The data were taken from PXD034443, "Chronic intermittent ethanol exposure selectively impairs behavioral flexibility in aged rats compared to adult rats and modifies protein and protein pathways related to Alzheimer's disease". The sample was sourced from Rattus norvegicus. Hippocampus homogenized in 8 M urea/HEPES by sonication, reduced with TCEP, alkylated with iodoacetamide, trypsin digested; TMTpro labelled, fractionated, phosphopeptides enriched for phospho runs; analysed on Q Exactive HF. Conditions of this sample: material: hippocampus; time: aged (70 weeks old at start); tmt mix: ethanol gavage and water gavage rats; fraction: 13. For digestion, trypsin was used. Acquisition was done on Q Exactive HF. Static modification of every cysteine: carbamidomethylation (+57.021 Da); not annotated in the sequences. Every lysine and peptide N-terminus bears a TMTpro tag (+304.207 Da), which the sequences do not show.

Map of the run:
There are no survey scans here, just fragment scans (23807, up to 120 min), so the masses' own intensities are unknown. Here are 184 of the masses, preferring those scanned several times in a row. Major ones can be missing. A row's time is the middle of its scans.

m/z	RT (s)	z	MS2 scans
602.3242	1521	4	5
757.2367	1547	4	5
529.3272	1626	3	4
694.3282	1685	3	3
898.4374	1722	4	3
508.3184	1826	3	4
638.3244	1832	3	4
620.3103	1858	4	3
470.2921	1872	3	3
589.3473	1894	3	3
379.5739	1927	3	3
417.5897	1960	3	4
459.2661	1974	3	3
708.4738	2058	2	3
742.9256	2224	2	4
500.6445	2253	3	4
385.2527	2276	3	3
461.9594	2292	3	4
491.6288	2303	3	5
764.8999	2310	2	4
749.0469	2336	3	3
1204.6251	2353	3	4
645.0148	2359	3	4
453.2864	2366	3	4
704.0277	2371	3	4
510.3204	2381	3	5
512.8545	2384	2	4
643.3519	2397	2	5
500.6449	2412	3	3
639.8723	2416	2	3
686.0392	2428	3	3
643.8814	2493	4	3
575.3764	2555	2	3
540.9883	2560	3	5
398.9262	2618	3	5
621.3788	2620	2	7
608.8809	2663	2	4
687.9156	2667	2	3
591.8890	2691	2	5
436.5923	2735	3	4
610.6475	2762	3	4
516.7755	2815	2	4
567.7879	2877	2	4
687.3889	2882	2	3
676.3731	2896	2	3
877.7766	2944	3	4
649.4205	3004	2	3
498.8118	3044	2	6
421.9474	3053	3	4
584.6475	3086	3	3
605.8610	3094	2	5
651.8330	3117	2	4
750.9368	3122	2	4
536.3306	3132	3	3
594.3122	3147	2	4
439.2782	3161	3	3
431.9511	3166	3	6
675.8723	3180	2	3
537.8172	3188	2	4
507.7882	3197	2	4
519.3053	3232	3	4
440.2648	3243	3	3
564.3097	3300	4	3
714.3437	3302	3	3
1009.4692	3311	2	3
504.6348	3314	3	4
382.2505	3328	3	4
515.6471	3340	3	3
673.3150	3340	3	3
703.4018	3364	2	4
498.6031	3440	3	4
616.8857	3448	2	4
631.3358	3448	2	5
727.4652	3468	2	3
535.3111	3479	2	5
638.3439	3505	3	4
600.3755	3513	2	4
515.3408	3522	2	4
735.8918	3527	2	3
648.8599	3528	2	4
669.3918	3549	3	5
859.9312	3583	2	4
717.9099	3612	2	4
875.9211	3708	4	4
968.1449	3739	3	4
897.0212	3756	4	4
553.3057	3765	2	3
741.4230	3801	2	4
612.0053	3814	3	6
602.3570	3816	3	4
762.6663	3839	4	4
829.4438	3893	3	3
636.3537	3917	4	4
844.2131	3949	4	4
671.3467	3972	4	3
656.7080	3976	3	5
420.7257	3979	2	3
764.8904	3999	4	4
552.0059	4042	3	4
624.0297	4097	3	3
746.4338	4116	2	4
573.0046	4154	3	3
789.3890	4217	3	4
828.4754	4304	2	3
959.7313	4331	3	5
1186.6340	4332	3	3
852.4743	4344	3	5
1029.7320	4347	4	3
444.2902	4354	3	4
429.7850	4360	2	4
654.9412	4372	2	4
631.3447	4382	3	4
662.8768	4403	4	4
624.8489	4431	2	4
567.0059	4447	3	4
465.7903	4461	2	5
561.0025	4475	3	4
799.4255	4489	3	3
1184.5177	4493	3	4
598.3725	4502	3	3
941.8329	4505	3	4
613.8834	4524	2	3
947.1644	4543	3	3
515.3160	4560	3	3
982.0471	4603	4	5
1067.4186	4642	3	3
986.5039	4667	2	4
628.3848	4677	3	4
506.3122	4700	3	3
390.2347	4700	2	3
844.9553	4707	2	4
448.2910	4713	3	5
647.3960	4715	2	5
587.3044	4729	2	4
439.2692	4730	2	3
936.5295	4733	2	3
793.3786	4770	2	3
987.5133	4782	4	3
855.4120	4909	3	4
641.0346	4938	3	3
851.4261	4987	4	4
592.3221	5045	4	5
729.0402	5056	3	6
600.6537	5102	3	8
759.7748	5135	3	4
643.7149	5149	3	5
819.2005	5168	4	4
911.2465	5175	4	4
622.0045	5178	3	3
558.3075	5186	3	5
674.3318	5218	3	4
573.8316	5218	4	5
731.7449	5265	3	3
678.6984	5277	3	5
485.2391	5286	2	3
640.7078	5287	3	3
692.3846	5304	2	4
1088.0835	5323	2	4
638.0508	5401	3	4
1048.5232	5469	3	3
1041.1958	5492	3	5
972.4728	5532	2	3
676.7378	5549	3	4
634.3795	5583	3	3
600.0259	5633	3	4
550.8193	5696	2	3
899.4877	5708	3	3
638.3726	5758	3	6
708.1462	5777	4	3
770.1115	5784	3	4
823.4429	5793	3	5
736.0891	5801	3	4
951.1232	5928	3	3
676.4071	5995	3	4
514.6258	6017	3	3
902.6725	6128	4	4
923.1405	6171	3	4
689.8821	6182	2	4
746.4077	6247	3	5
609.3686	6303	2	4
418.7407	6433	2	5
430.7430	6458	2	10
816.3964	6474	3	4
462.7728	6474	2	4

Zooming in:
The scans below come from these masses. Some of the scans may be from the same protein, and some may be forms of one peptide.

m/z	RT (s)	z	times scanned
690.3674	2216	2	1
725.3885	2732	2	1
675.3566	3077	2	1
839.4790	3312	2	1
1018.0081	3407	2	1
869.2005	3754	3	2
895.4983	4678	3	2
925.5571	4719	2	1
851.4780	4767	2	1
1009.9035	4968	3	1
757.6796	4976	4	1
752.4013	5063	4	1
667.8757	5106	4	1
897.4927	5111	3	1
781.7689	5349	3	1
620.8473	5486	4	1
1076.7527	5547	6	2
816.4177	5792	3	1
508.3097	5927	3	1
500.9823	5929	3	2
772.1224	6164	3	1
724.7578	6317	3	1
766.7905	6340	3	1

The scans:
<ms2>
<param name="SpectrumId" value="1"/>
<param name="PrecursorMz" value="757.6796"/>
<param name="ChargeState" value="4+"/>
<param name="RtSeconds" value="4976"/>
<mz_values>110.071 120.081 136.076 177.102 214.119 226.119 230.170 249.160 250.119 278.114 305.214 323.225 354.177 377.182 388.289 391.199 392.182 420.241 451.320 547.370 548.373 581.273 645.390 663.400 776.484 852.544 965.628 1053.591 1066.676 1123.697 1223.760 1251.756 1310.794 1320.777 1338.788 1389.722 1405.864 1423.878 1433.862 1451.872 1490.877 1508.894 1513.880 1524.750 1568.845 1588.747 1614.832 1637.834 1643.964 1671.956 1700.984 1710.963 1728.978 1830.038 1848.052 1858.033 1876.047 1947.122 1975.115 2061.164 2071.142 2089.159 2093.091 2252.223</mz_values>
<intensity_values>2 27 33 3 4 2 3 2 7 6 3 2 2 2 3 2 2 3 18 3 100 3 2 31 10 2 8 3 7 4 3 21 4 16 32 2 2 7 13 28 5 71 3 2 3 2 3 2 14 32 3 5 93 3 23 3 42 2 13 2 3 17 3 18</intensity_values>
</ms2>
Assignment: DKITGQSLGYGFVNYIDPK (0.99)
From: ELAV-like protein 4 (Elavl4, O09032) (or a close relative)
Identified fragments: {"451.320": "y1 +K", "548.373": "y2 +P", "663.400": "y3 +D", "776.484": "y4 +I", "1053.591": "y6 +NY", "420.241": "b1 +D", "852.544": "b2 +K", "965.628": "b3 +I", "1066.676": "b4 +T", "1123.697": "b5 +G", "1251.756": "b6 +Q", "1338.788": "b7 +S", "1451.872": "b8 +L", "1508.894": "b9 +G", "1671.956": "b10 +Y", "1728.978": "b11 +G", "1876.047": "b12 +F", "1975.115": "b13 +V", "2089.159": "b14 +N", "2252.223": "b15 +Y", "645.390": "y3-H2O", "1320.777": "b7-H2O", "1433.862": "b8-H2O", "1490.877": "b9-H2O", "1710.963": "b11-H2O", "1858.033": "b12-H2O", "2071.142": "b14-H2O", "1223.760": "a6", "1310.794": "a7", "1423.878": "a8", "1643.964": "a10", "1700.984": "a11", "1848.052": "a12", "1947.122": "a13", "2061.164": "a14", "214.119": "int VN", "250.119": "int NY-CO", "278.114": "int NY", "377.182": "int VNY", "391.199": "int NYI", "392.182": "int YID", "120.081": "imm. F", "136.076": "imm. Y", "305.214": "cleaved tag"}

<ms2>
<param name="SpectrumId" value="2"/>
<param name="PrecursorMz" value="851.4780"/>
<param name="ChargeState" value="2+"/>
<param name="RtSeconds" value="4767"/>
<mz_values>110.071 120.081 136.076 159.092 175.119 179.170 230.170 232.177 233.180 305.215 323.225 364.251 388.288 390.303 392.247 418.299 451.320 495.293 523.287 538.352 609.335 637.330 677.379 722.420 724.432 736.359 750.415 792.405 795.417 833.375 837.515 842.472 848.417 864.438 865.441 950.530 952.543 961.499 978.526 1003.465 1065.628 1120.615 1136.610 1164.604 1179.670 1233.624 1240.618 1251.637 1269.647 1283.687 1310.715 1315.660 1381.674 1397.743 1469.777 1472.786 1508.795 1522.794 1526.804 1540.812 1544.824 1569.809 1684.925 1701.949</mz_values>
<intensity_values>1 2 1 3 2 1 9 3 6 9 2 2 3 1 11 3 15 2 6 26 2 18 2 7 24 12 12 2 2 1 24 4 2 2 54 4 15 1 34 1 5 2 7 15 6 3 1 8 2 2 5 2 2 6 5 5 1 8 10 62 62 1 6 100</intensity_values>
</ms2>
Assignment: SMNIDLWSK (0.99)
From: Leucine-rich PPR motif-containing protein, mitochondrial (Lrpprc, Q5SGE0)
Identified fragments: {"451.320": "y1 +K", "538.352": "y2 +S", "724.432": "y3 +W", "837.515": "y4 +L", "952.543": "y5 +D", "1065.628": "y6 +I", "1179.670": "y7 +N", "1310.715": "y8 +M", "392.247": "b1 +S", "523.287": "b2 +M", "637.330": "b3 +N", "750.415": "b4 +I", "865.441": "b5 +D", "978.526": "b6 +L", "1164.604": "b7 +W", "1251.637": "b8 +S", "848.417": "b5-NH3", "961.499": "b6-NH3", "1233.624": "b8-H2O", "364.251": "a1", "495.293": "a2", "609.335": "a3", "722.420": "a4", "950.530": "a6", "1136.610": "a7", "842.472": "prec-H2O 2+", "1701.949": "prec", "159.092": "imm. W", "305.215": "cleaved tag"}

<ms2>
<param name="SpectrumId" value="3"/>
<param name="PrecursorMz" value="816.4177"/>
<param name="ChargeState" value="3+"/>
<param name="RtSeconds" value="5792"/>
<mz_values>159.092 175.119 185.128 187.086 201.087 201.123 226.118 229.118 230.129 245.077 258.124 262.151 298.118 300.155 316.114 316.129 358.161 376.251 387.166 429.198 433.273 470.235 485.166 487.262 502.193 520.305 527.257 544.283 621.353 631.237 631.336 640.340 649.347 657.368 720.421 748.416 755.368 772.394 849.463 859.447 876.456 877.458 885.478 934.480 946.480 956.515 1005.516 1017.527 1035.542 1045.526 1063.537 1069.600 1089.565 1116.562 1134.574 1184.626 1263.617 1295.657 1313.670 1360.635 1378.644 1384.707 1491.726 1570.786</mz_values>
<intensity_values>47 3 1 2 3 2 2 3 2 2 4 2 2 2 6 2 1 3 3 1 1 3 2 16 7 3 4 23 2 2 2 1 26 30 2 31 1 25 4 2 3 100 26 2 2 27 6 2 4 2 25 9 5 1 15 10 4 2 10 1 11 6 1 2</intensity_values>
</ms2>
Assignment: AGSEVEWAEDLALDLGPQSR (0.99)
From: C2CD2-like (C2cd2l, F7EUW3)
Identified fragments: {"175.119": "y1 +R", "262.151": "y2 +S", "487.262": "y4 +PQ", "544.283": "y5 +G", "657.368": "y6 +L", "772.394": "y7 +D", "885.478": "y8 +L", "956.515": "y9 +A", "1069.600": "y10 +L", "1184.626": "y11 +D", "1313.670": "y12 +E", "1384.707": "y13 +A", "1570.786": "y14 +W", "376.251": "b1 +A", "433.273": "b2 +G", "520.305": "b3 +S", "649.347": "b4 +E", "748.416": "b5 +V", "877.458": "b6 +E", "1063.537": "b7 +W", "1134.574": "b8 +A", "1263.617": "b9 +E", "1378.644": "b10 +D", "1491.726": "b11 +L", "470.235": "y4-NH3", "527.257": "y5-NH3", "640.340": "y6-NH3", "755.368": "y7-NH3", "1295.657": "y12-H2O", "631.336": "b4-H2O", "859.447": "b6-H2O", "1045.526": "b7-H2O", "1116.562": "b8-H2O", "1360.635": "b10-H2O", "621.353": "a4", "720.421": "a5", "849.463": "a6", "1035.542": "a7", "185.128": "int LA", "201.087": "int AE", "201.123": "int EV-CO", "226.118": "int PQ", "229.118": "int EV", "230.129": "int WA-CO", "245.077": "int ED", "258.124": "int WA", "298.118": "int EW-H2O", "300.155": "int DLA", "316.114": "int AED", "316.129": "int EW", "358.161": "int EVE", "387.166": "int EWA", "429.198": "int AEDL", "502.193": "int WAED", "159.092": "imm. W"}

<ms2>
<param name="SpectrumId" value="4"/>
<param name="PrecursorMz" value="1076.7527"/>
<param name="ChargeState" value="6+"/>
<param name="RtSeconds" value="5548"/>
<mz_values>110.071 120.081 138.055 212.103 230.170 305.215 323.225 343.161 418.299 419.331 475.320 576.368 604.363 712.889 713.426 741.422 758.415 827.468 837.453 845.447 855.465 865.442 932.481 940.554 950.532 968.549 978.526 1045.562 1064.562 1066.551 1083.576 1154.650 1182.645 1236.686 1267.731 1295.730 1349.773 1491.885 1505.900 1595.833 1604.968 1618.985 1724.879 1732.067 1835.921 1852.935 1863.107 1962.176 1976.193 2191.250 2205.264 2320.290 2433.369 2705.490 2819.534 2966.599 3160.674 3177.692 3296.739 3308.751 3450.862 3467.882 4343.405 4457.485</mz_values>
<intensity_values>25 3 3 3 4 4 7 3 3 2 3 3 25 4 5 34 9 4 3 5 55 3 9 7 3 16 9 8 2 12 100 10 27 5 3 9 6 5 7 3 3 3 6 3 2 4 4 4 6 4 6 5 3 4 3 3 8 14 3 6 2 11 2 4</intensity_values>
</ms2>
Assignment: unknown

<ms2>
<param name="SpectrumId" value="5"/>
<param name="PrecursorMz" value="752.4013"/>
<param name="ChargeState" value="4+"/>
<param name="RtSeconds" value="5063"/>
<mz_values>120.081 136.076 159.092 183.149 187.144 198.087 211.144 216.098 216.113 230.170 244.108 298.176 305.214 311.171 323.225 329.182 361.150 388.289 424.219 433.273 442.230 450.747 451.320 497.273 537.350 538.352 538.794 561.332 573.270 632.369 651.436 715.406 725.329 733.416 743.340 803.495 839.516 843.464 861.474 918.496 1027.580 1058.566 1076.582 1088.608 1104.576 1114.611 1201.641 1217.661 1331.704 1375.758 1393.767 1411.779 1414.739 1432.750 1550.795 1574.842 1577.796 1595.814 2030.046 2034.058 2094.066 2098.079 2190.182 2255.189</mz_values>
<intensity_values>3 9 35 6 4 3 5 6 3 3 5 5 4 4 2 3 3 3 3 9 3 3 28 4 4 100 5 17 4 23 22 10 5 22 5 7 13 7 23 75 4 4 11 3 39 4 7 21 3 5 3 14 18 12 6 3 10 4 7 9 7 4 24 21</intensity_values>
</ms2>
Assignment: QQATQGWINTYPLSSGMSTISK (0.99)
From: Phosphatidylinositol 4-kinase alpha (Pi4ka, O08662)
Identified fragments: {"451.320": "y1 +K", "538.352": "y2 +S", "651.436": "y3 +I", "839.516": "y5 +ST", "1027.580": "y7 +GM", "1114.611": "y8 +S", "1201.641": "y9 +S", "1411.779": "y11 +PL", "1574.842": "y12 +Y", "433.273": "b1 +Q", "561.332": "b2 +Q", "632.369": "b3 +A", "733.416": "b4 +T", "861.474": "b5 +Q", "918.496": "b6 +G", "1104.576": "b7 +W", "1217.661": "b8 +I", "1331.704": "b9 +N", "1432.750": "b10 +T", "1595.814": "b11 +Y", "1393.767": "y11-H2O", "715.406": "b4-H2O", "843.464": "b5-H2O", "1414.739": "b10-H2O", "1577.796": "b11-H2O", "1076.582": "a7", "183.149": "int PL-CO", "198.087": "int NT-H2O", "211.144": "int PL", "216.098": "int NT", "216.113": "int GW-CO", "244.108": "int GW", "298.176": "int PLS", "311.171": "int INT-H2O", "329.182": "int INT", "442.230": "int PLSSG", "573.270": "int PLSSGM", "136.076": "imm. Y", "159.092": "imm. W", "305.214": "cleaved tag"}

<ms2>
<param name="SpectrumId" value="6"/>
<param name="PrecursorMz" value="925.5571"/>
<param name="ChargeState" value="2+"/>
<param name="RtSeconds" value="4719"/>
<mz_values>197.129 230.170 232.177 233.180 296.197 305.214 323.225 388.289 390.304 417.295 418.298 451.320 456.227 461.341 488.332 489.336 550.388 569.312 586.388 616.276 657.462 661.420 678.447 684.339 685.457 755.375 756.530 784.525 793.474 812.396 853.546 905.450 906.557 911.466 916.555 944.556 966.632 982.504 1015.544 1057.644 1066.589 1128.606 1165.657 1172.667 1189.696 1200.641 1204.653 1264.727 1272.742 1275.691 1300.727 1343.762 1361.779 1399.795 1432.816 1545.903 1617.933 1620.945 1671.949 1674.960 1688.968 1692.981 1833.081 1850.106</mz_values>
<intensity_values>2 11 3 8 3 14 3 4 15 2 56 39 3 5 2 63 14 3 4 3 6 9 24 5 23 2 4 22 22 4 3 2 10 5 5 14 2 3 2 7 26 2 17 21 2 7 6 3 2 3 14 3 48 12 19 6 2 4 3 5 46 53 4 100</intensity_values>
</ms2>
Assignment: LAPVVCIDQVK (0.99)
From: Protein IMPACT (Impact, Q5GFD9)
Identified fragments: {"451.320": "y1 +K", "550.388": "y2 +V", "678.447": "y3 +Q", "793.474": "y4 +D", "906.557": "y5 +I", "1066.589": "y6 +C", "1165.657": "y7 +V", "1264.727": "y8 +V", "1361.779": "y9 +P", "1432.816": "y10 +A", "418.298": "b1 +L", "489.336": "b2 +A", "586.388": "b3 +P", "685.457": "b4 +V", "784.525": "b5 +V", "944.556": "b6 +C", "1057.644": "b7 +I", "1172.667": "b8 +D", "1300.727": "b9 +Q", "1399.795": "b10 +V", "661.420": "y3-NH3", "1343.762": "y9-H2O", "390.304": "a1", "461.341": "a2", "657.462": "a4", "756.530": "a5", "916.555": "prec-H2O 2+", "1850.106": "prec", "197.129": "int PV", "296.197": "int PVV", "456.227": "int PVVC", "569.312": "int PVVCI", "684.339": "int PVVCID", "305.214": "cleaved tag"}

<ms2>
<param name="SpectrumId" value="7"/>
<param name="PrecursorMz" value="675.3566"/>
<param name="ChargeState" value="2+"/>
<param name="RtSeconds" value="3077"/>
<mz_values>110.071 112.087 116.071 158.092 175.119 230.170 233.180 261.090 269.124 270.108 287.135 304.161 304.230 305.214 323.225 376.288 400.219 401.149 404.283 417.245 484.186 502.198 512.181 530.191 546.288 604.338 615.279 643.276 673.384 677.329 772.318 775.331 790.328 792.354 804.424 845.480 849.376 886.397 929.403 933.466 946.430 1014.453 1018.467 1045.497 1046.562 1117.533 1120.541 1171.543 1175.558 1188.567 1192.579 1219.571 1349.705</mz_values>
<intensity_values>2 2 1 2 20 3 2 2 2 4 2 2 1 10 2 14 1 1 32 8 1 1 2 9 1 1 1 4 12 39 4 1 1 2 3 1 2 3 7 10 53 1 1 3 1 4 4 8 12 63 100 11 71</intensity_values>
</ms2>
Assignment: VPGDMEIER (0.99)
From: Cytoglobin (Cygb, Q921A4)
Identified fragments: {"175.119": "y1 +R", "304.161": "y2 +E", "417.245": "y3 +I", "546.288": "y4 +E", "677.329": "y5 +M", "792.354": "y6 +D", "849.376": "y7 +G", "946.430": "y8 +P", "404.283": "b1 +V", "673.384": "b4 +PGD", "804.424": "b5 +M", "933.466": "b6 +E", "158.092": "y1-NH3", "287.135": "y2-NH3", "400.219": "y3-NH3", "775.331": "y6-NH3", "929.403": "y8-NH3", "376.288": "a1", "1349.705": "prec", "270.108": "int PGD", "401.149": "int PGDM", "530.191": "int PGDME", "643.276": "int PGDMEI", "112.087": "imm. R-NH3", "305.214": "cleaved tag"}

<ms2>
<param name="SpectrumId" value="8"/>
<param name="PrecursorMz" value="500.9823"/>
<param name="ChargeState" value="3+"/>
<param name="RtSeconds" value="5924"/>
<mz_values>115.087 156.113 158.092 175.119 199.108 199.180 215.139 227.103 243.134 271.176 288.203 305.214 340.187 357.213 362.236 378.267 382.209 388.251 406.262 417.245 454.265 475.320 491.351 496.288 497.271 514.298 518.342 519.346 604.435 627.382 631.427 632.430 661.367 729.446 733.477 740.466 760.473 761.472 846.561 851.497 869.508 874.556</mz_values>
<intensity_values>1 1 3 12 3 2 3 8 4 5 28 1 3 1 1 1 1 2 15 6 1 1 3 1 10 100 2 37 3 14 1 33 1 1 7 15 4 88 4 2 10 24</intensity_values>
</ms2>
Assignment: TLLELIPELR (0.99)
From: Leucine-rich PPR motif-containing protein, mitochondrial (Lrpprc, Q5SGE0)
Identified fragments: {"175.119": "y1 +R", "288.203": "y2 +L", "417.245": "y3 +E", "514.298": "y4 +P", "627.382": "y5 +I", "740.466": "y6 +L", "869.508": "y7 +E", "406.262": "b1 +T", "519.346": "b2 +L", "632.430": "b3 +L", "761.472": "b4 +E", "874.556": "b5 +L", "158.092": "y1-NH3", "271.176": "y2-NH3", "496.288": "y4-H2O", "497.271": "y4-NH3", "851.497": "y7-H2O", "378.267": "a1", "491.351": "a2", "604.435": "a3", "733.477": "a4", "846.561": "a5", "199.108": "int PE-CO", "215.139": "int LE-CO", "227.103": "int PE", "243.134": "int LE", "340.187": "int IPE", "305.214": "cleaved tag"}

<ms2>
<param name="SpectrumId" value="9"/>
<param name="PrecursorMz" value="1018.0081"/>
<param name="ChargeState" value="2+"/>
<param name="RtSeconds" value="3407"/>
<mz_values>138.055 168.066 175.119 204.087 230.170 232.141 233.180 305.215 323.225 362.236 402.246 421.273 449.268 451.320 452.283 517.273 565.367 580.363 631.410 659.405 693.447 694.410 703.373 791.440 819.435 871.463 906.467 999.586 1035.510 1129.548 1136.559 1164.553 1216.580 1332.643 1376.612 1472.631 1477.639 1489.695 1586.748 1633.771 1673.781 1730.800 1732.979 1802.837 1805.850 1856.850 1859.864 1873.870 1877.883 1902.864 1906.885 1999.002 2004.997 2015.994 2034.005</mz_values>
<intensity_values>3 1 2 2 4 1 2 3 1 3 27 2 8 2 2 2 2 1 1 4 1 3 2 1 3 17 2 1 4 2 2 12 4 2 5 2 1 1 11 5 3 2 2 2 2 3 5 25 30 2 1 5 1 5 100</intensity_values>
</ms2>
Assignment: GSPLCSEEPASVDGIGR (0.99)
From: NHS-like 1 (Nhsl1, A0A8I6ASC1)
Identified fragments: {"175.119": "y1 +R", "232.141": "y2 +G", "402.246": "y4 +GI", "517.273": "y5 +D", "703.373": "y7 +SV", "871.463": "y9 +PA", "1129.548": "y11 +EE", "1216.580": "y12 +S", "1376.612": "y13 +C", "1489.695": "y14 +L", "1586.748": "y15 +P", "1673.781": "y16 +S", "362.236": "b1 +G", "449.268": "b2 +S", "659.405": "b4 +PL", "819.435": "b5 +C", "906.467": "b6 +S", "1035.510": "b7 +E", "1164.553": "b8 +E", "1332.643": "b10 +PA", "1633.771": "b13 +SVD", "421.273": "a2", "631.410": "a4", "791.440": "a5", "1136.559": "a8", "305.215": "cleaved tag"}

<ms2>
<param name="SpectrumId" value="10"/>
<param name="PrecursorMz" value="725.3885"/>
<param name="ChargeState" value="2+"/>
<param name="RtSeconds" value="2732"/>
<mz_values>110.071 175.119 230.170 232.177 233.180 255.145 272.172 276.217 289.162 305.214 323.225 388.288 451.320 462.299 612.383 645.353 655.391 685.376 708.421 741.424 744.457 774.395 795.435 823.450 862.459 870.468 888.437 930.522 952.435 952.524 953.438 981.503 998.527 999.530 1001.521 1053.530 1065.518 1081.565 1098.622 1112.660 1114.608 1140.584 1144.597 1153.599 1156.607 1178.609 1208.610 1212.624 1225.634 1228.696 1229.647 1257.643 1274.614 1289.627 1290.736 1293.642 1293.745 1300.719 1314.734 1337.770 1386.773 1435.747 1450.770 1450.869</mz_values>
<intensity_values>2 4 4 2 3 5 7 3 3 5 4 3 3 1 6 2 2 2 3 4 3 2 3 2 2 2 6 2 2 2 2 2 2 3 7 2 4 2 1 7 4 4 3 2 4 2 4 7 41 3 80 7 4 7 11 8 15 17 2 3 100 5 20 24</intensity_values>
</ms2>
Assignment: M[+15.9949]QEENLIPR (0.90)
From: Leucine-rich PPR motif-containing protein, mitochondrial (Lrpprc, Q5SGE0)
Identified fragments: {"175.119": "y1 +R", "272.172": "y2 +P", "612.383": "y5 +NLI", "741.424": "y6 +E", "870.468": "y7 +E", "998.527": "y8 +Q", "952.435": "b5", "1065.518": "b6 +L", "1178.609": "b7 +I", "255.145": "y2-NH3", "981.503": "y8-NH3", "645.353": "b3-CH4SO", "774.395": "b4-CH4SO", "888.437": "b5-CH4SO", "1001.521": "b6-CH4SO", "1114.608": "b7-CH4SO", "1257.643": "b8-H2O", "305.214": "cleaved tag", "953.438": "b5 isotope"}

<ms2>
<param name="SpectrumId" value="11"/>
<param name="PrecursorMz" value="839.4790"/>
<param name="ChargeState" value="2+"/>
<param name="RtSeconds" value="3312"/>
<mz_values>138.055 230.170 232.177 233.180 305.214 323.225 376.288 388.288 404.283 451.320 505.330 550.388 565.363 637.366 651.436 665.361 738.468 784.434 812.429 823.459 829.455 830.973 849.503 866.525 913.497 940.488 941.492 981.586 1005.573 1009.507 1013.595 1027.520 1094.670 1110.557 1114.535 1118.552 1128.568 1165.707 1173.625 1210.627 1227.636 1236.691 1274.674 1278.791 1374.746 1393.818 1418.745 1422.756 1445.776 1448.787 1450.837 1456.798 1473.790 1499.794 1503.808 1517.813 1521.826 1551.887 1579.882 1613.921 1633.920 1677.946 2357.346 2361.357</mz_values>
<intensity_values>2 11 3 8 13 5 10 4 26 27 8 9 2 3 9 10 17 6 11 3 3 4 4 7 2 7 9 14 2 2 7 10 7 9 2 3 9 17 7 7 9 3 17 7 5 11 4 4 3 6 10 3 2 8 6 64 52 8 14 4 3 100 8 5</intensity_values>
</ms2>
Assignment: VTCFQSTVK (0.99)
From: WD repeat-containing protein 41 (Wdr41, B2RYI7)
Identified fragments: {"451.320": "y1 +K", "550.388": "y2 +V", "651.436": "y3 +T", "738.468": "y4 +S", "866.525": "y5 +Q", "1013.595": "y6 +F", "1173.625": "y7 +C", "1274.674": "y8 +T", "404.283": "b1 +V", "505.330": "b2 +T", "665.361": "b3 +C", "812.429": "b4 +F", "940.488": "b5 +Q", "1027.520": "b6 +S", "1128.568": "b7 +T", "1227.636": "b8 +V", "849.503": "y5-NH3", "1009.507": "b6-H2O", "1110.557": "b7-H2O", "376.288": "a1", "637.366": "a3", "784.434": "a4", "1677.946": "prec", "305.214": "cleaved tag", "941.492": "b5 isotope"}

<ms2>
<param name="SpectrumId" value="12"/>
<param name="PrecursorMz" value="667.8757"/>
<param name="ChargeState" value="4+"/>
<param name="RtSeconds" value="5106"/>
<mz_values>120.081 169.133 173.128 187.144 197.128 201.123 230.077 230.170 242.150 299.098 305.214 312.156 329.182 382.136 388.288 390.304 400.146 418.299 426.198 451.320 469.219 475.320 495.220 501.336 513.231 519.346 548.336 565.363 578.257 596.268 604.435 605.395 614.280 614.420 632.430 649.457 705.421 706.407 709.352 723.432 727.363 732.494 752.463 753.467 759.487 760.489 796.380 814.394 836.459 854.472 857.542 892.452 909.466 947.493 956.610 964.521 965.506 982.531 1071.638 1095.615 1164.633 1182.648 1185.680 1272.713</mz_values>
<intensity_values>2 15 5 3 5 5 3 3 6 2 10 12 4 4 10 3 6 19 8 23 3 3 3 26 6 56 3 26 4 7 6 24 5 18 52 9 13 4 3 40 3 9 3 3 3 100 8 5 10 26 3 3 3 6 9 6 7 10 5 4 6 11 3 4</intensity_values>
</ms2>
Assignment: LTLQPVDNSTISLQMGTNK (0.99)
From: Calponin-3 (Cnn3, P37397)
Identified fragments: {"451.320": "y1 +K", "565.363": "y2 +N", "723.432": "y4 +GT", "854.472": "y5 +M", "982.531": "y6 +Q", "1095.615": "y7 +L", "1182.648": "y8 +S", "418.299": "b1 +L", "519.346": "b2 +T", "632.430": "b3 +L", "760.489": "b4 +Q", "857.542": "b5 +P", "956.610": "b6 +V", "1071.638": "b7 +D", "1185.680": "b8 +N", "1272.713": "b9 +S", "548.336": "y2-NH3", "705.421": "y4-H2O", "706.407": "y4-NH3", "836.459": "y5-H2O", "964.521": "y6-H2O", "965.506": "y6-NH3", "1164.633": "y8-H2O", "501.336": "b2-H2O", "614.420": "b3-H2O", "390.304": "a1", "604.435": "a3", "732.494": "a4", "169.133": "int PV-CO", "173.128": "int IS-CO", "197.128": "int PV", "201.123": "int IS", "230.077": "int DN", "242.150": "int LQ", "312.156": "int PVD", "329.182": "int SLQ", "426.198": "int PVDN", "513.231": "int PVDNS", "614.280": "int PVDNST", "305.214": "cleaved tag"}

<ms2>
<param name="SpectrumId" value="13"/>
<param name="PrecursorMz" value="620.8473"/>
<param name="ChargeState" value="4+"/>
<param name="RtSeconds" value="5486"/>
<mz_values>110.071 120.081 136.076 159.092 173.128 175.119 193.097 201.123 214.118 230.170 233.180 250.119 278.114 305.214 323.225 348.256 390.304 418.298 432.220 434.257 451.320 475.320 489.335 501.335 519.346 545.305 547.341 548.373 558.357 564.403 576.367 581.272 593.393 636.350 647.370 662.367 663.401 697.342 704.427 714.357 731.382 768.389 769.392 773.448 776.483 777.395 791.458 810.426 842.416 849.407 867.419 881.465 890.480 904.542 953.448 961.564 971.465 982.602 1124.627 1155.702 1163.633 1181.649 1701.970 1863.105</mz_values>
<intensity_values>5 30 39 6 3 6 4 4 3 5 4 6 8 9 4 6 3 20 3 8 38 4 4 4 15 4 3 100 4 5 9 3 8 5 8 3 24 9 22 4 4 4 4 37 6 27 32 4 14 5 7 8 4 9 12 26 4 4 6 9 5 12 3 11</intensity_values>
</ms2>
Against scan 1, this peptide measures about 547.33 Da lighter. Shared peaks include scan 1's y1, y2, y3 and y4. Moved by the same mass: scan 1's b3 to 418.298 (b1 here), b4 to 519.346 (b2 here), b5 to 576.367 (b3 here), b6 to 704.427 (b4 here), b7 to 791.458 (b5 here).
Assignment: ITGQSLGYGFVNYIDPK (0.99)
From: ELAV-like protein 4 (Elavl4, O09032) (or a close relative)
Identified fragments: {"451.320": "y1 +K", "548.373": "y2 +P", "663.401": "y3 +D", "776.483": "y4 +I", "418.298": "b1 +I", "519.346": "b2 +T", "576.367": "b3 +G", "704.427": "b4 +Q", "791.458": "b5 +S", "904.542": "b6 +L", "961.564": "b7 +G", "1124.627": "b8 +Y", "1181.649": "b9 +G", "501.335": "b2-H2O", "558.357": "b3-H2O", "773.448": "b5-H2O", "1163.633": "b9-H2O", "390.304": "a1", "173.128": "int SL-CO", "201.123": "int SL", "214.118": "int VN", "250.119": "int NY-CO", "278.114": "int NY", "120.081": "imm. F", "136.076": "imm. Y", "305.214": "cleaved tag"}

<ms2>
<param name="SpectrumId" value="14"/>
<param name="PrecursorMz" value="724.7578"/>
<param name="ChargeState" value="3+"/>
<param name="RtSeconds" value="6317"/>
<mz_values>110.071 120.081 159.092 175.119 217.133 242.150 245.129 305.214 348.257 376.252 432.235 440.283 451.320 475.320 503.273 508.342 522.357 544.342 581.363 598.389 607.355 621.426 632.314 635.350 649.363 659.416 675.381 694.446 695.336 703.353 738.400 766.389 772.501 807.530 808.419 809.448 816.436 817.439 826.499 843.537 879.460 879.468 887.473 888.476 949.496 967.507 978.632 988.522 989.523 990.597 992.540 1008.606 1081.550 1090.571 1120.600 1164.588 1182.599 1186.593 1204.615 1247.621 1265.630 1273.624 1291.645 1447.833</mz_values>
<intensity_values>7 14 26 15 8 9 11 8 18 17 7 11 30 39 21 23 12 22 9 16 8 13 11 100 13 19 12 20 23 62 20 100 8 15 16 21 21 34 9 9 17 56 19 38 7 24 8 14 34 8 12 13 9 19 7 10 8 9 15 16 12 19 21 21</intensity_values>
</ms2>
Assignment: QDM[+15.9949]LALQIIDLFK (0.90)
From: Phosphatidylinositol 4-kinase alpha (Pi4ka, O08662)
Identified fragments: {"451.320": "y1 +K", "598.389": "y2 +F", "826.499": "y4 +DL", "695.336": "b3 +QDM[+15.9949]", "808.419": "b4 +L", "879.460": "b5 +A", "992.540": "b6 +L", "1120.600": "b7 +Q", "581.363": "y2-NH3", "694.446": "y3-NH3", "120.081": "imm. F", "305.214": "cleaved tag"}
Probable co-eluting peptide: AVCMLSNTTAIAEAWAR/3 at m/z 723.71, with y1 175.119, y3 432.235, b2 475.320, y4 503.273, y5 632.314, b3 635.350, y6 703.353, b4 766.389, y7 816.436, y8 887.473, y9 988.522

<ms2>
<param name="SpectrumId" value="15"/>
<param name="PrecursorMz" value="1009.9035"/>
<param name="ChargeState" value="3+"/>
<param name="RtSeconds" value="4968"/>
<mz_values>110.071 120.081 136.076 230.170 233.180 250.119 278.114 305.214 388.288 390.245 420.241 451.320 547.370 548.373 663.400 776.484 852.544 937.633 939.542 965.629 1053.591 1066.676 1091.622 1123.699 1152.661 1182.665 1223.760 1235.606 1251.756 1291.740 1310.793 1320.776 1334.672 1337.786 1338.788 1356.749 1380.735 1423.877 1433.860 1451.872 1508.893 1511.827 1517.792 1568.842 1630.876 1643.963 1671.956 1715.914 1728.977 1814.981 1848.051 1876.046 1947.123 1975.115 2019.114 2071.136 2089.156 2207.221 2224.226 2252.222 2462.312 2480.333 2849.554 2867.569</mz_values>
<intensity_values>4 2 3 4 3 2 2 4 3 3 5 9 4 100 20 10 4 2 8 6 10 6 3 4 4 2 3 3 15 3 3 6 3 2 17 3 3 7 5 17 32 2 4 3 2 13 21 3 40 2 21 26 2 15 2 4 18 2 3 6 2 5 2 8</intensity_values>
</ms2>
The same neutral mass as scan 1, in a different charge state and at about the same time. Recurring here: that scan's b13, b14, b15, y1, y2, y3, y4 and y6.
Assignment: DKITGQSLGYGFVNYIDPK (0.99)
From: ELAV-like protein 4 (Elavl4, O09032) (or a close relative)
Identified fragments: {"451.320": "y1 +K", "548.373": "y2 +P", "663.400": "y3 +D", "776.484": "y4 +I", "939.542": "y5 +Y", "1053.591": "y6 +N", "1152.661": "y7 +V", "1356.749": "y9 +GF", "420.241": "b1 +D", "852.544": "b2 +K", "965.629": "b3 +I", "1066.676": "b4 +T", "1123.699": "b5 +G", "1251.756": "b6 +Q", "1338.788": "b7 +S", "1451.872": "b8 +L", "1508.893": "b9 +G", "1671.956": "b10 +Y", "1728.977": "b11 +G", "1876.046": "b12 +F", "1975.115": "b13 +V", "2089.156": "b14 +N", "2252.222": "b15 +Y", "2480.333": "b17 +ID", "1320.776": "b7-H2O", "1433.860": "b8-H2O", "2071.136": "b14-H2O", "2462.312": "b17-H2O", "937.633": "a3", "1223.760": "a6", "1310.793": "a7", "1423.877": "a8", "1643.963": "a10", "1848.051": "a12", "1947.123": "a13", "2224.226": "a15", "250.119": "int NY-CO", "278.114": "int NY", "120.081": "imm. F", "136.076": "imm. Y", "305.214": "cleaved tag"}

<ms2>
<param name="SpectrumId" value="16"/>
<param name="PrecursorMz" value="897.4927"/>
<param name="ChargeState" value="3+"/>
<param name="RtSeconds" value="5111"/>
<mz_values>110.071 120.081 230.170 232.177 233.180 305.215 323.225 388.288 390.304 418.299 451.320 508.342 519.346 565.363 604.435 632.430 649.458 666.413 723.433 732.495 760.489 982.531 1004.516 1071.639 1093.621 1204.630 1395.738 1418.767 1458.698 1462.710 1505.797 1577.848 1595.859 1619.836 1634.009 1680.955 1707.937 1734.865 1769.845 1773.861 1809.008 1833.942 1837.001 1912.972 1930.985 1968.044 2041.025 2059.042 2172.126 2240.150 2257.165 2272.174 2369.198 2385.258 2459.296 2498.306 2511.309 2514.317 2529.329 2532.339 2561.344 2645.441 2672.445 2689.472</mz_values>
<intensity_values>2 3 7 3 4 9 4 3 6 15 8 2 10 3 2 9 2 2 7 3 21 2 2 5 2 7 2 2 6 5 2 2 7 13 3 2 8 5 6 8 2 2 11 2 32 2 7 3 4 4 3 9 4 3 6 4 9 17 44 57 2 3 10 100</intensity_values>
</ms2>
Assignment: none found

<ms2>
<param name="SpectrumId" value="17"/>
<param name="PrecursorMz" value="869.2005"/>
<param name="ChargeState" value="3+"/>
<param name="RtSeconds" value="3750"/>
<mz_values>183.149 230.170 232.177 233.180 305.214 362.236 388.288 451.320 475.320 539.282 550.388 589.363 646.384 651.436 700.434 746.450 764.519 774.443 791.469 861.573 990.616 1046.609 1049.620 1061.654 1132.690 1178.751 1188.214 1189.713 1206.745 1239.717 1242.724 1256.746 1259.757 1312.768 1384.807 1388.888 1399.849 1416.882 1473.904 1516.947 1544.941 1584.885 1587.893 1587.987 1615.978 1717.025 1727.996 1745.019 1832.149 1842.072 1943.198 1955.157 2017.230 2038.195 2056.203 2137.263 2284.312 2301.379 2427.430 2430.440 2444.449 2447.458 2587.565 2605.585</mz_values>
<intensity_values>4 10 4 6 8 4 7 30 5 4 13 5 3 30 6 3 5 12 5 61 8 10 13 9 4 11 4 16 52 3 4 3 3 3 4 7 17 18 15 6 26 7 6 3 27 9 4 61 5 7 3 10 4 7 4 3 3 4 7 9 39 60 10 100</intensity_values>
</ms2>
Assignment: GLNGQKPLGAAEPITVK (0.99)
From: a variant or close relative of ELAV-like protein 4 (Elavl4, O09032)
Identified fragments: {"451.320": "y1 +K", "550.388": "y2 +V", "651.436": "y3 +T", "764.519": "y4 +I", "861.573": "y5 +P", "990.616": "y6 +E", "1061.654": "y7 +A", "1132.690": "y8 +A", "1189.713": "y9 +G", "1399.849": "y11 +PL", "700.434": "y11 2+", "1832.149": "y12 +K", "2017.230": "y14 +GQ", "362.236": "b1 +G", "475.320": "b2 +L", "589.363": "b3 +N", "646.384": "b4 +G", "774.443": "b5 +Q", "1206.745": "b6 +K", "1416.882": "b8 +PL", "1473.904": "b9 +G", "1544.941": "b10 +A", "1615.978": "b11 +A", "1745.019": "b12 +E", "1842.072": "b13 +P", "1955.157": "b14 +I", "2056.203": "b15 +T", "1943.198": "y13-NH3", "1727.996": "b12-NH3", "2038.195": "b15-H2O", "2137.263": "b16-H2O", "746.450": "a5", "1178.751": "a6", "1388.888": "a8", "1516.947": "a10", "1587.987": "a11", "1717.025": "a12", "2605.585": "prec", "539.282": "int PLGAAE", "305.214": "cleaved tag"}

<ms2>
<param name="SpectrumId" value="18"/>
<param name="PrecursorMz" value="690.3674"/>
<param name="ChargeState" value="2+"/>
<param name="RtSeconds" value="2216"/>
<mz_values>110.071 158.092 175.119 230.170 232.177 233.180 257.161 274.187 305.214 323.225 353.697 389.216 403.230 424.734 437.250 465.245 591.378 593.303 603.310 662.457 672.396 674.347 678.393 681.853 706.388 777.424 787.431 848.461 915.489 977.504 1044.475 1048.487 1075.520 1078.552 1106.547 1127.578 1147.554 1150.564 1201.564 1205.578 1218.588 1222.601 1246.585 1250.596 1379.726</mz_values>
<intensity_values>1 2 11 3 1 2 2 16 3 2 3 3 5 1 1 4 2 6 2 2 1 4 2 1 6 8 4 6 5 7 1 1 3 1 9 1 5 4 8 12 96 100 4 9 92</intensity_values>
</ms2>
Assignment: CQLAAEEVR (0.99)
From: C2CD2-like (C2cd2l, F7EUW3)
Identified fragments: {"175.119": "y1 +R", "274.187": "y2 +V", "403.230": "y3 +E", "603.310": "y5 +AE", "674.347": "y6 +A", "787.431": "y7 +L", "915.489": "y8 +Q", "465.245": "b1 +C", "593.303": "b2 +Q", "706.388": "b3 +L", "777.424": "b4 +A", "848.461": "b5 +A", "977.504": "b6 +E", "1106.547": "b7 +E", "158.092": "y1-NH3", "257.161": "y2-NH3", "437.250": "a1", "678.393": "a3", "1078.552": "a7", "681.853": "prec-NH3 2+", "1379.726": "prec", "305.214": "cleaved tag"}

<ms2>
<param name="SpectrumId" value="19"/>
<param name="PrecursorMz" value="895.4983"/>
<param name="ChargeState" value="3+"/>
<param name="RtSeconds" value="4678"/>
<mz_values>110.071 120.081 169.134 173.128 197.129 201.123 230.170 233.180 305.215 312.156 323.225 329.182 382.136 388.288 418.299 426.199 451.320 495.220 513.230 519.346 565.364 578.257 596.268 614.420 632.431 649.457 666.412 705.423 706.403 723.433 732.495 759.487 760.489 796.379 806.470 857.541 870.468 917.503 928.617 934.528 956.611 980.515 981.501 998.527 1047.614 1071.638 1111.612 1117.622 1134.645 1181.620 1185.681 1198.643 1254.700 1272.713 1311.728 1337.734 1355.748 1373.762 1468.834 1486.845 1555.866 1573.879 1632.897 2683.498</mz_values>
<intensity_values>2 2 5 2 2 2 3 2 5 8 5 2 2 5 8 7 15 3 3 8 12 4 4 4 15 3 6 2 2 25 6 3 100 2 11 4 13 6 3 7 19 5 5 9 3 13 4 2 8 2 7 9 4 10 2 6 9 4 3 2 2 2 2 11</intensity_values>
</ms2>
Against scan 12, this peptide measures about 16.00 Da heavier. Recurring here: scan 12's b5, b6, b7, b8, b9, y1, y2 and y4. Moved by the same mass: scan 12's y5 to 870.468, y6 to 998.527, y7 to 1111.612, y8 to 1198.643.
Assignment: LTLQPVDNSTISLQM[+15.9949]GTNK (0.99)
From: Calponin-3 (Cnn3, P37397)
Identified fragments: {"451.320": "y1 +K", "565.364": "y2 +N", "666.412": "y3 +T", "723.433": "y4 +G", "870.468": "y5 +M[+15.9949]", "998.527": "y6 +Q", "1111.612": "y7 +L", "1198.643": "y8 +S", "1311.728": "y9 +I", "418.299": "b1 +L", "519.346": "b2 +T", "632.431": "b3 +L", "760.489": "b4 +Q", "857.541": "b5 +P", "956.611": "b6 +V", "1071.638": "b7 +D", "1185.681": "b8 +N", "1272.713": "b9 +S", "1373.762": "b10 +T", "1486.845": "b11 +I", "1573.879": "b12 +S", "705.423": "y4-H2O", "706.403": "y4-NH3", "806.470": "y5-CH4SO", "934.528": "y6-CH4SO", "980.515": "y6-H2O", "981.501": "y6-NH3", "1047.614": "y7-CH4SO", "1134.645": "y8-CH4SO", "1181.620": "y8-NH3", "614.420": "b3-H2O", "1254.700": "b9-H2O", "1355.748": "b10-H2O", "1468.834": "b11-H2O", "1555.866": "b12-H2O", "732.495": "a4", "928.617": "a6", "169.134": "int PV-CO", "173.128": "int IS-CO", "197.129": "int PV", "201.123": "int IS", "312.156": "int PVD", "329.182": "int SLQ", "426.199": "int PVDN", "513.230": "int PVDNS", "305.215": "cleaved tag"}

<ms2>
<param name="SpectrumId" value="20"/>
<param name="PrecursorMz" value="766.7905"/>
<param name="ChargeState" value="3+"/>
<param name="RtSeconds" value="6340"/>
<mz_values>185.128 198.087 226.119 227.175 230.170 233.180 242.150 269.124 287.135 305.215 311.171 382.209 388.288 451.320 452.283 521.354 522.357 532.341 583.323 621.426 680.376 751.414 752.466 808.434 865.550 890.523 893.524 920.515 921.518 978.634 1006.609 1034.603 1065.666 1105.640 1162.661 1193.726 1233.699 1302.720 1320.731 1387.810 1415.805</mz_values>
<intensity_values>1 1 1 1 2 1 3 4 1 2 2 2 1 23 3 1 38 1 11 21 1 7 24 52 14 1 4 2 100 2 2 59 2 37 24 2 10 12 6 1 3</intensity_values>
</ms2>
Assignment: FMPAGLIAGASLLMVAK (0.99)
From: Transmembrane protein 14C (Tmem14c, F7FLK4)
Identified fragments: {"451.320": "y1 +K", "522.357": "y2 +A", "621.426": "y3 +V", "752.466": "y4 +M", "865.550": "y5 +L", "978.634": "y6 +L", "1065.666": "y7 +S", "1193.726": "y9 +GA", "452.283": "b1 +F", "583.323": "b2 +M", "680.376": "b3 +P", "751.414": "b4 +A", "808.434": "b5 +G", "921.518": "b6 +L", "1034.603": "b7 +I", "1105.640": "b8 +A", "1162.661": "b9 +G", "1233.699": "b10 +A", "1320.731": "b11 +S", "1302.720": "b11-H2O", "1415.805": "b12-H2O", "893.524": "a6", "1006.609": "a7", "185.128": "int IA", "226.119": "int PAG", "227.175": "int LI", "242.150": "int AGL", "287.135": "int AGAS", "305.215": "cleaved tag"}

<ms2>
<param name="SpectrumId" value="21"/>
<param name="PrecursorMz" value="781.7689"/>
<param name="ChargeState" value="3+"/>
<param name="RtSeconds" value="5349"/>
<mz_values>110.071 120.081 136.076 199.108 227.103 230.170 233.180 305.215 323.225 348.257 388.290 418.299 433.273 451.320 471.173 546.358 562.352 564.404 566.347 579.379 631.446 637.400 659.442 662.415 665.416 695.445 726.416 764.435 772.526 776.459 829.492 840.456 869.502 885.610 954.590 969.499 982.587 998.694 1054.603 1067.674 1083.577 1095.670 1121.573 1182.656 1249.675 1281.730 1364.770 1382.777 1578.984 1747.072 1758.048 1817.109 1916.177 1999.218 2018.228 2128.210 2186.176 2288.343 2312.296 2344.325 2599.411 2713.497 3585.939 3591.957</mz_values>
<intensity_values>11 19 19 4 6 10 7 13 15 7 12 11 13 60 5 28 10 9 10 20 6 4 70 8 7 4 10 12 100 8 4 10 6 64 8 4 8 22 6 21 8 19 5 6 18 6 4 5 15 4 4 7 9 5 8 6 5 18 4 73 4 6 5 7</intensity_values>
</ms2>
Assignment: QLILLLCSEENM[+15.9949]QK (0.99)
From: Leucine-rich PPR motif-containing protein, mitochondrial (Lrpprc, Q5SGE0)
Identified fragments: {"451.320": "y1 +K", "579.379": "y2 +Q", "726.416": "y3 +M[+15.9949]", "840.456": "y4 +N", "969.499": "y5 +E", "433.273": "b1 +Q", "546.358": "b2 +L", "659.442": "b3 +I", "772.526": "b4 +L", "885.610": "b5 +L", "998.694": "b6 +L", "562.352": "y2-NH3", "662.415": "y3-CH4SO", "776.459": "y4-CH4SO", "1121.573": "y7-CH4SO", "631.446": "a3", "305.215": "cleaved tag"}

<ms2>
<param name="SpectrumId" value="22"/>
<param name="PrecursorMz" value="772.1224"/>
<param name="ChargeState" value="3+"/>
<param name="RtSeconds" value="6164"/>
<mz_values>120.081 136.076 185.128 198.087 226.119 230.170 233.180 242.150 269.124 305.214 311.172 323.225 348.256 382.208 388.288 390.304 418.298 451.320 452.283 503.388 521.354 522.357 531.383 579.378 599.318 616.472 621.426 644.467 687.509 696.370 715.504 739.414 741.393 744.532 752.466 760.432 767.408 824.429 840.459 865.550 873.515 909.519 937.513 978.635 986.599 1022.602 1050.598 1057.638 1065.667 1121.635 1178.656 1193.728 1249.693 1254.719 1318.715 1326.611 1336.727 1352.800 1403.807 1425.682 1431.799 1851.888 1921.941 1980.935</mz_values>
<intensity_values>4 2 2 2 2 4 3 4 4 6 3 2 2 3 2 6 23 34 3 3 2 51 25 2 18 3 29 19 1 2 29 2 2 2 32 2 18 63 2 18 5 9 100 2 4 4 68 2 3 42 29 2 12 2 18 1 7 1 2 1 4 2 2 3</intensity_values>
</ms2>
Relative to scan 20, the neutral mass is about 16.00 Da heavier. The peaks in common include scan 20's y1, y2, y3, y4, y5, y6, y7 and y9. Shifted by that mass: that scan's b2 to 599.318, b3 to 696.370, b4 to 767.408, b5 to 824.429, b6 to 937.513.
Assignment: FM[+15.9949]PAGLIAGASLLMVAK (0.99)
From: Transmembrane protein 14C (Tmem14c, F7FLK4)
Identified fragments: {"451.320": "y1 +K", "522.357": "y2 +A", "621.426": "y3 +V", "752.466": "y4 +M", "865.550": "y5 +L", "978.635": "y6 +L", "1065.667": "y7 +S", "1193.728": "y9 +GA", "452.283": "b1 +F", "599.318": "b2 +M[+15.9949]", "696.370": "b3 +P", "767.408": "b4 +A", "824.429": "b5 +G", "937.513": "b6 +L", "1050.598": "b7 +I", "1121.635": "b8 +A", "1178.656": "b9 +G", "1249.693": "b10 +A", "1336.727": "b11 +S", "760.432": "b5-CH4SO", "873.515": "b6-CH4SO", "986.599": "b7-CH4SO", "1057.638": "b8-CH4SO", "1318.715": "b11-H2O", "1431.799": "b12-H2O", "739.414": "a4", "909.519": "a6", "1022.602": "a7", "185.128": "int IA", "226.119": "int PAG", "242.150": "int AGL", "120.081": "imm. F", "305.214": "cleaved tag"}

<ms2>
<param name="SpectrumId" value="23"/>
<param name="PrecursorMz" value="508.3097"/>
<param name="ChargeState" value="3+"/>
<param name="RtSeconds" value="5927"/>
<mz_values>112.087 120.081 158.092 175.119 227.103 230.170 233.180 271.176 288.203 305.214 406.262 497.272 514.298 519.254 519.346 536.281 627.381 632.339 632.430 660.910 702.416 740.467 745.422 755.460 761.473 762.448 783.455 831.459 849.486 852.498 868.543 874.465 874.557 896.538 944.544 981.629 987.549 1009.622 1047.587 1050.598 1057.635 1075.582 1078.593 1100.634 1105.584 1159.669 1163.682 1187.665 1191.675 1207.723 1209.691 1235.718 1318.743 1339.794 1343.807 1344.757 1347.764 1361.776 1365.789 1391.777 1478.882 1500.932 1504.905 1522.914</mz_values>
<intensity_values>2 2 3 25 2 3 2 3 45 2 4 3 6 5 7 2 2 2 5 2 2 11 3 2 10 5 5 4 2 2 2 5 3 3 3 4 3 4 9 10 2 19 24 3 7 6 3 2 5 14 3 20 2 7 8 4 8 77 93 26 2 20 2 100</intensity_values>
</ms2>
Compared with scan 8, this peptide measures about 21.98 Da heavier. Recurring here: scan 8's b1, b2, b3, y1, y2, y4, y5 and y6. Shifted by that mass: that scan's b4 to 783.455, b5 to 896.538.
Assignment: TLLELIPELR + a sodium ion in place of a proton (+21.982 Da) (site open) (0.90)
From: Leucine-rich PPR motif-containing protein, mitochondrial (Lrpprc, Q5SGE0)
Identified fragments: {"175.119": "y1 +R", "288.203": "y2 +L", "514.298": "y4 +PE", "627.381": "y5 +I", "740.467": "y6 +L", "406.262": "b1 +T", "519.346": "b2 +L", "632.430": "b3 +L", "783.455": "b4 +E[+21.9819]", "896.538": "b5 +L", "1009.622": "b6 +I", "1235.718": "b8 +PE", "158.092": "y1-NH3", "271.176": "y2-NH3", "497.272": "y4-NH3", "874.465": "y7-NH3", "987.549": "y8-NH3", "1100.634": "y9-NH3", "755.460": "a4", "868.543": "a5", "981.629": "a6", "1207.723": "a8", "1522.914": "prec", "112.087": "imm. R-NH3", "305.214": "cleaved tag"}

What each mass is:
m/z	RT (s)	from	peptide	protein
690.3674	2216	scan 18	CQLAAEEVR	C2cd2l
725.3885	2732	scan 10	M[+15.9949]QEENLIPR	Lrpprc
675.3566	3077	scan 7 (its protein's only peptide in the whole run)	VPGDMEIER	Cygb (rests on one peptide)
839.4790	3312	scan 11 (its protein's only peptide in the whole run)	VTCFQSTVK	Wdr41 (rests on one peptide)
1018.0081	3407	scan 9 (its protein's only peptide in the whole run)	GSPLCSEEPASVDGIGR	Nhsl1 (rests on one peptide)
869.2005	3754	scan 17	GLNGQKPLGAAEPITVK	a variant or close relative of Elavl4
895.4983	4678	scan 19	LTLQPVDNSTISLQM[+15.9949]GTNK	Cnn3
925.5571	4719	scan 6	LAPVVCIDQVK	Impact
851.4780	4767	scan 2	SMNIDLWSK	Lrpprc
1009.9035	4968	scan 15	DKITGQSLGYGFVNYIDPK	Elavl4 (or a close relative)
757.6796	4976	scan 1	DKITGQSLGYGFVNYIDPK	Elavl4 (or a close relative)
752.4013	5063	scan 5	QQATQGWINTYPLSSGMSTISK	Pi4ka
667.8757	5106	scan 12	LTLQPVDNSTISLQMGTNK	Cnn3
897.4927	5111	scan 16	unknown	-
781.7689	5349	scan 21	QLILLLCSEENM[+15.9949]QK	Lrpprc
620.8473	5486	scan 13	ITGQSLGYGFVNYIDPK	Elavl4 (or a close relative)
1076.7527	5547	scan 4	unknown	-
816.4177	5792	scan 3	AGSEVEWAEDLALDLGPQSR	C2cd2l
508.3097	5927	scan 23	TLLELIPELR + a sodium ion in place of a proton (+21.982 Da) (site open)	Lrpprc
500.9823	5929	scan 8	TLLELIPELR	Lrpprc
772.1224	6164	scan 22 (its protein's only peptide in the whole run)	FM[+15.9949]PAGLIAGASLLMVAK	Tmem14c (rests on one peptide)
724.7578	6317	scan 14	QDM[+15.9949]LALQIIDLFK	Pi4ka
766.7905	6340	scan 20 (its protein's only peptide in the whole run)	FMPAGLIAGASLLMVAK	Tmem14c (rests on one peptide)

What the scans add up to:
- Scans 1, 13, 15 and 17: 3 peptides of ELAV-like protein 4 (Elavl4, O09032) or of its close relatives.
- Scans 2, 8, 10, 21 and 23: 4 peptides of Leucine-rich PPR motif-containing protein, mitochondrial (Lrpprc, Q5SGE0). These scans cover residues 550-558, 683-696, 980-988 and 1304-1313 of its 1392 residues.
- Scans 3 and 18: 2 peptides of C2CD2-like (C2cd2l, F7EUW3). These scans cover residues 154-162 and 328-347 of its 708 residues.
- Scans 5 and 14: 2 peptides of Phosphatidylinositol 4-kinase alpha (Pi4ka, O08662). These scans cover residues 1440-1461 and 1851-1863 of its 2096 residues.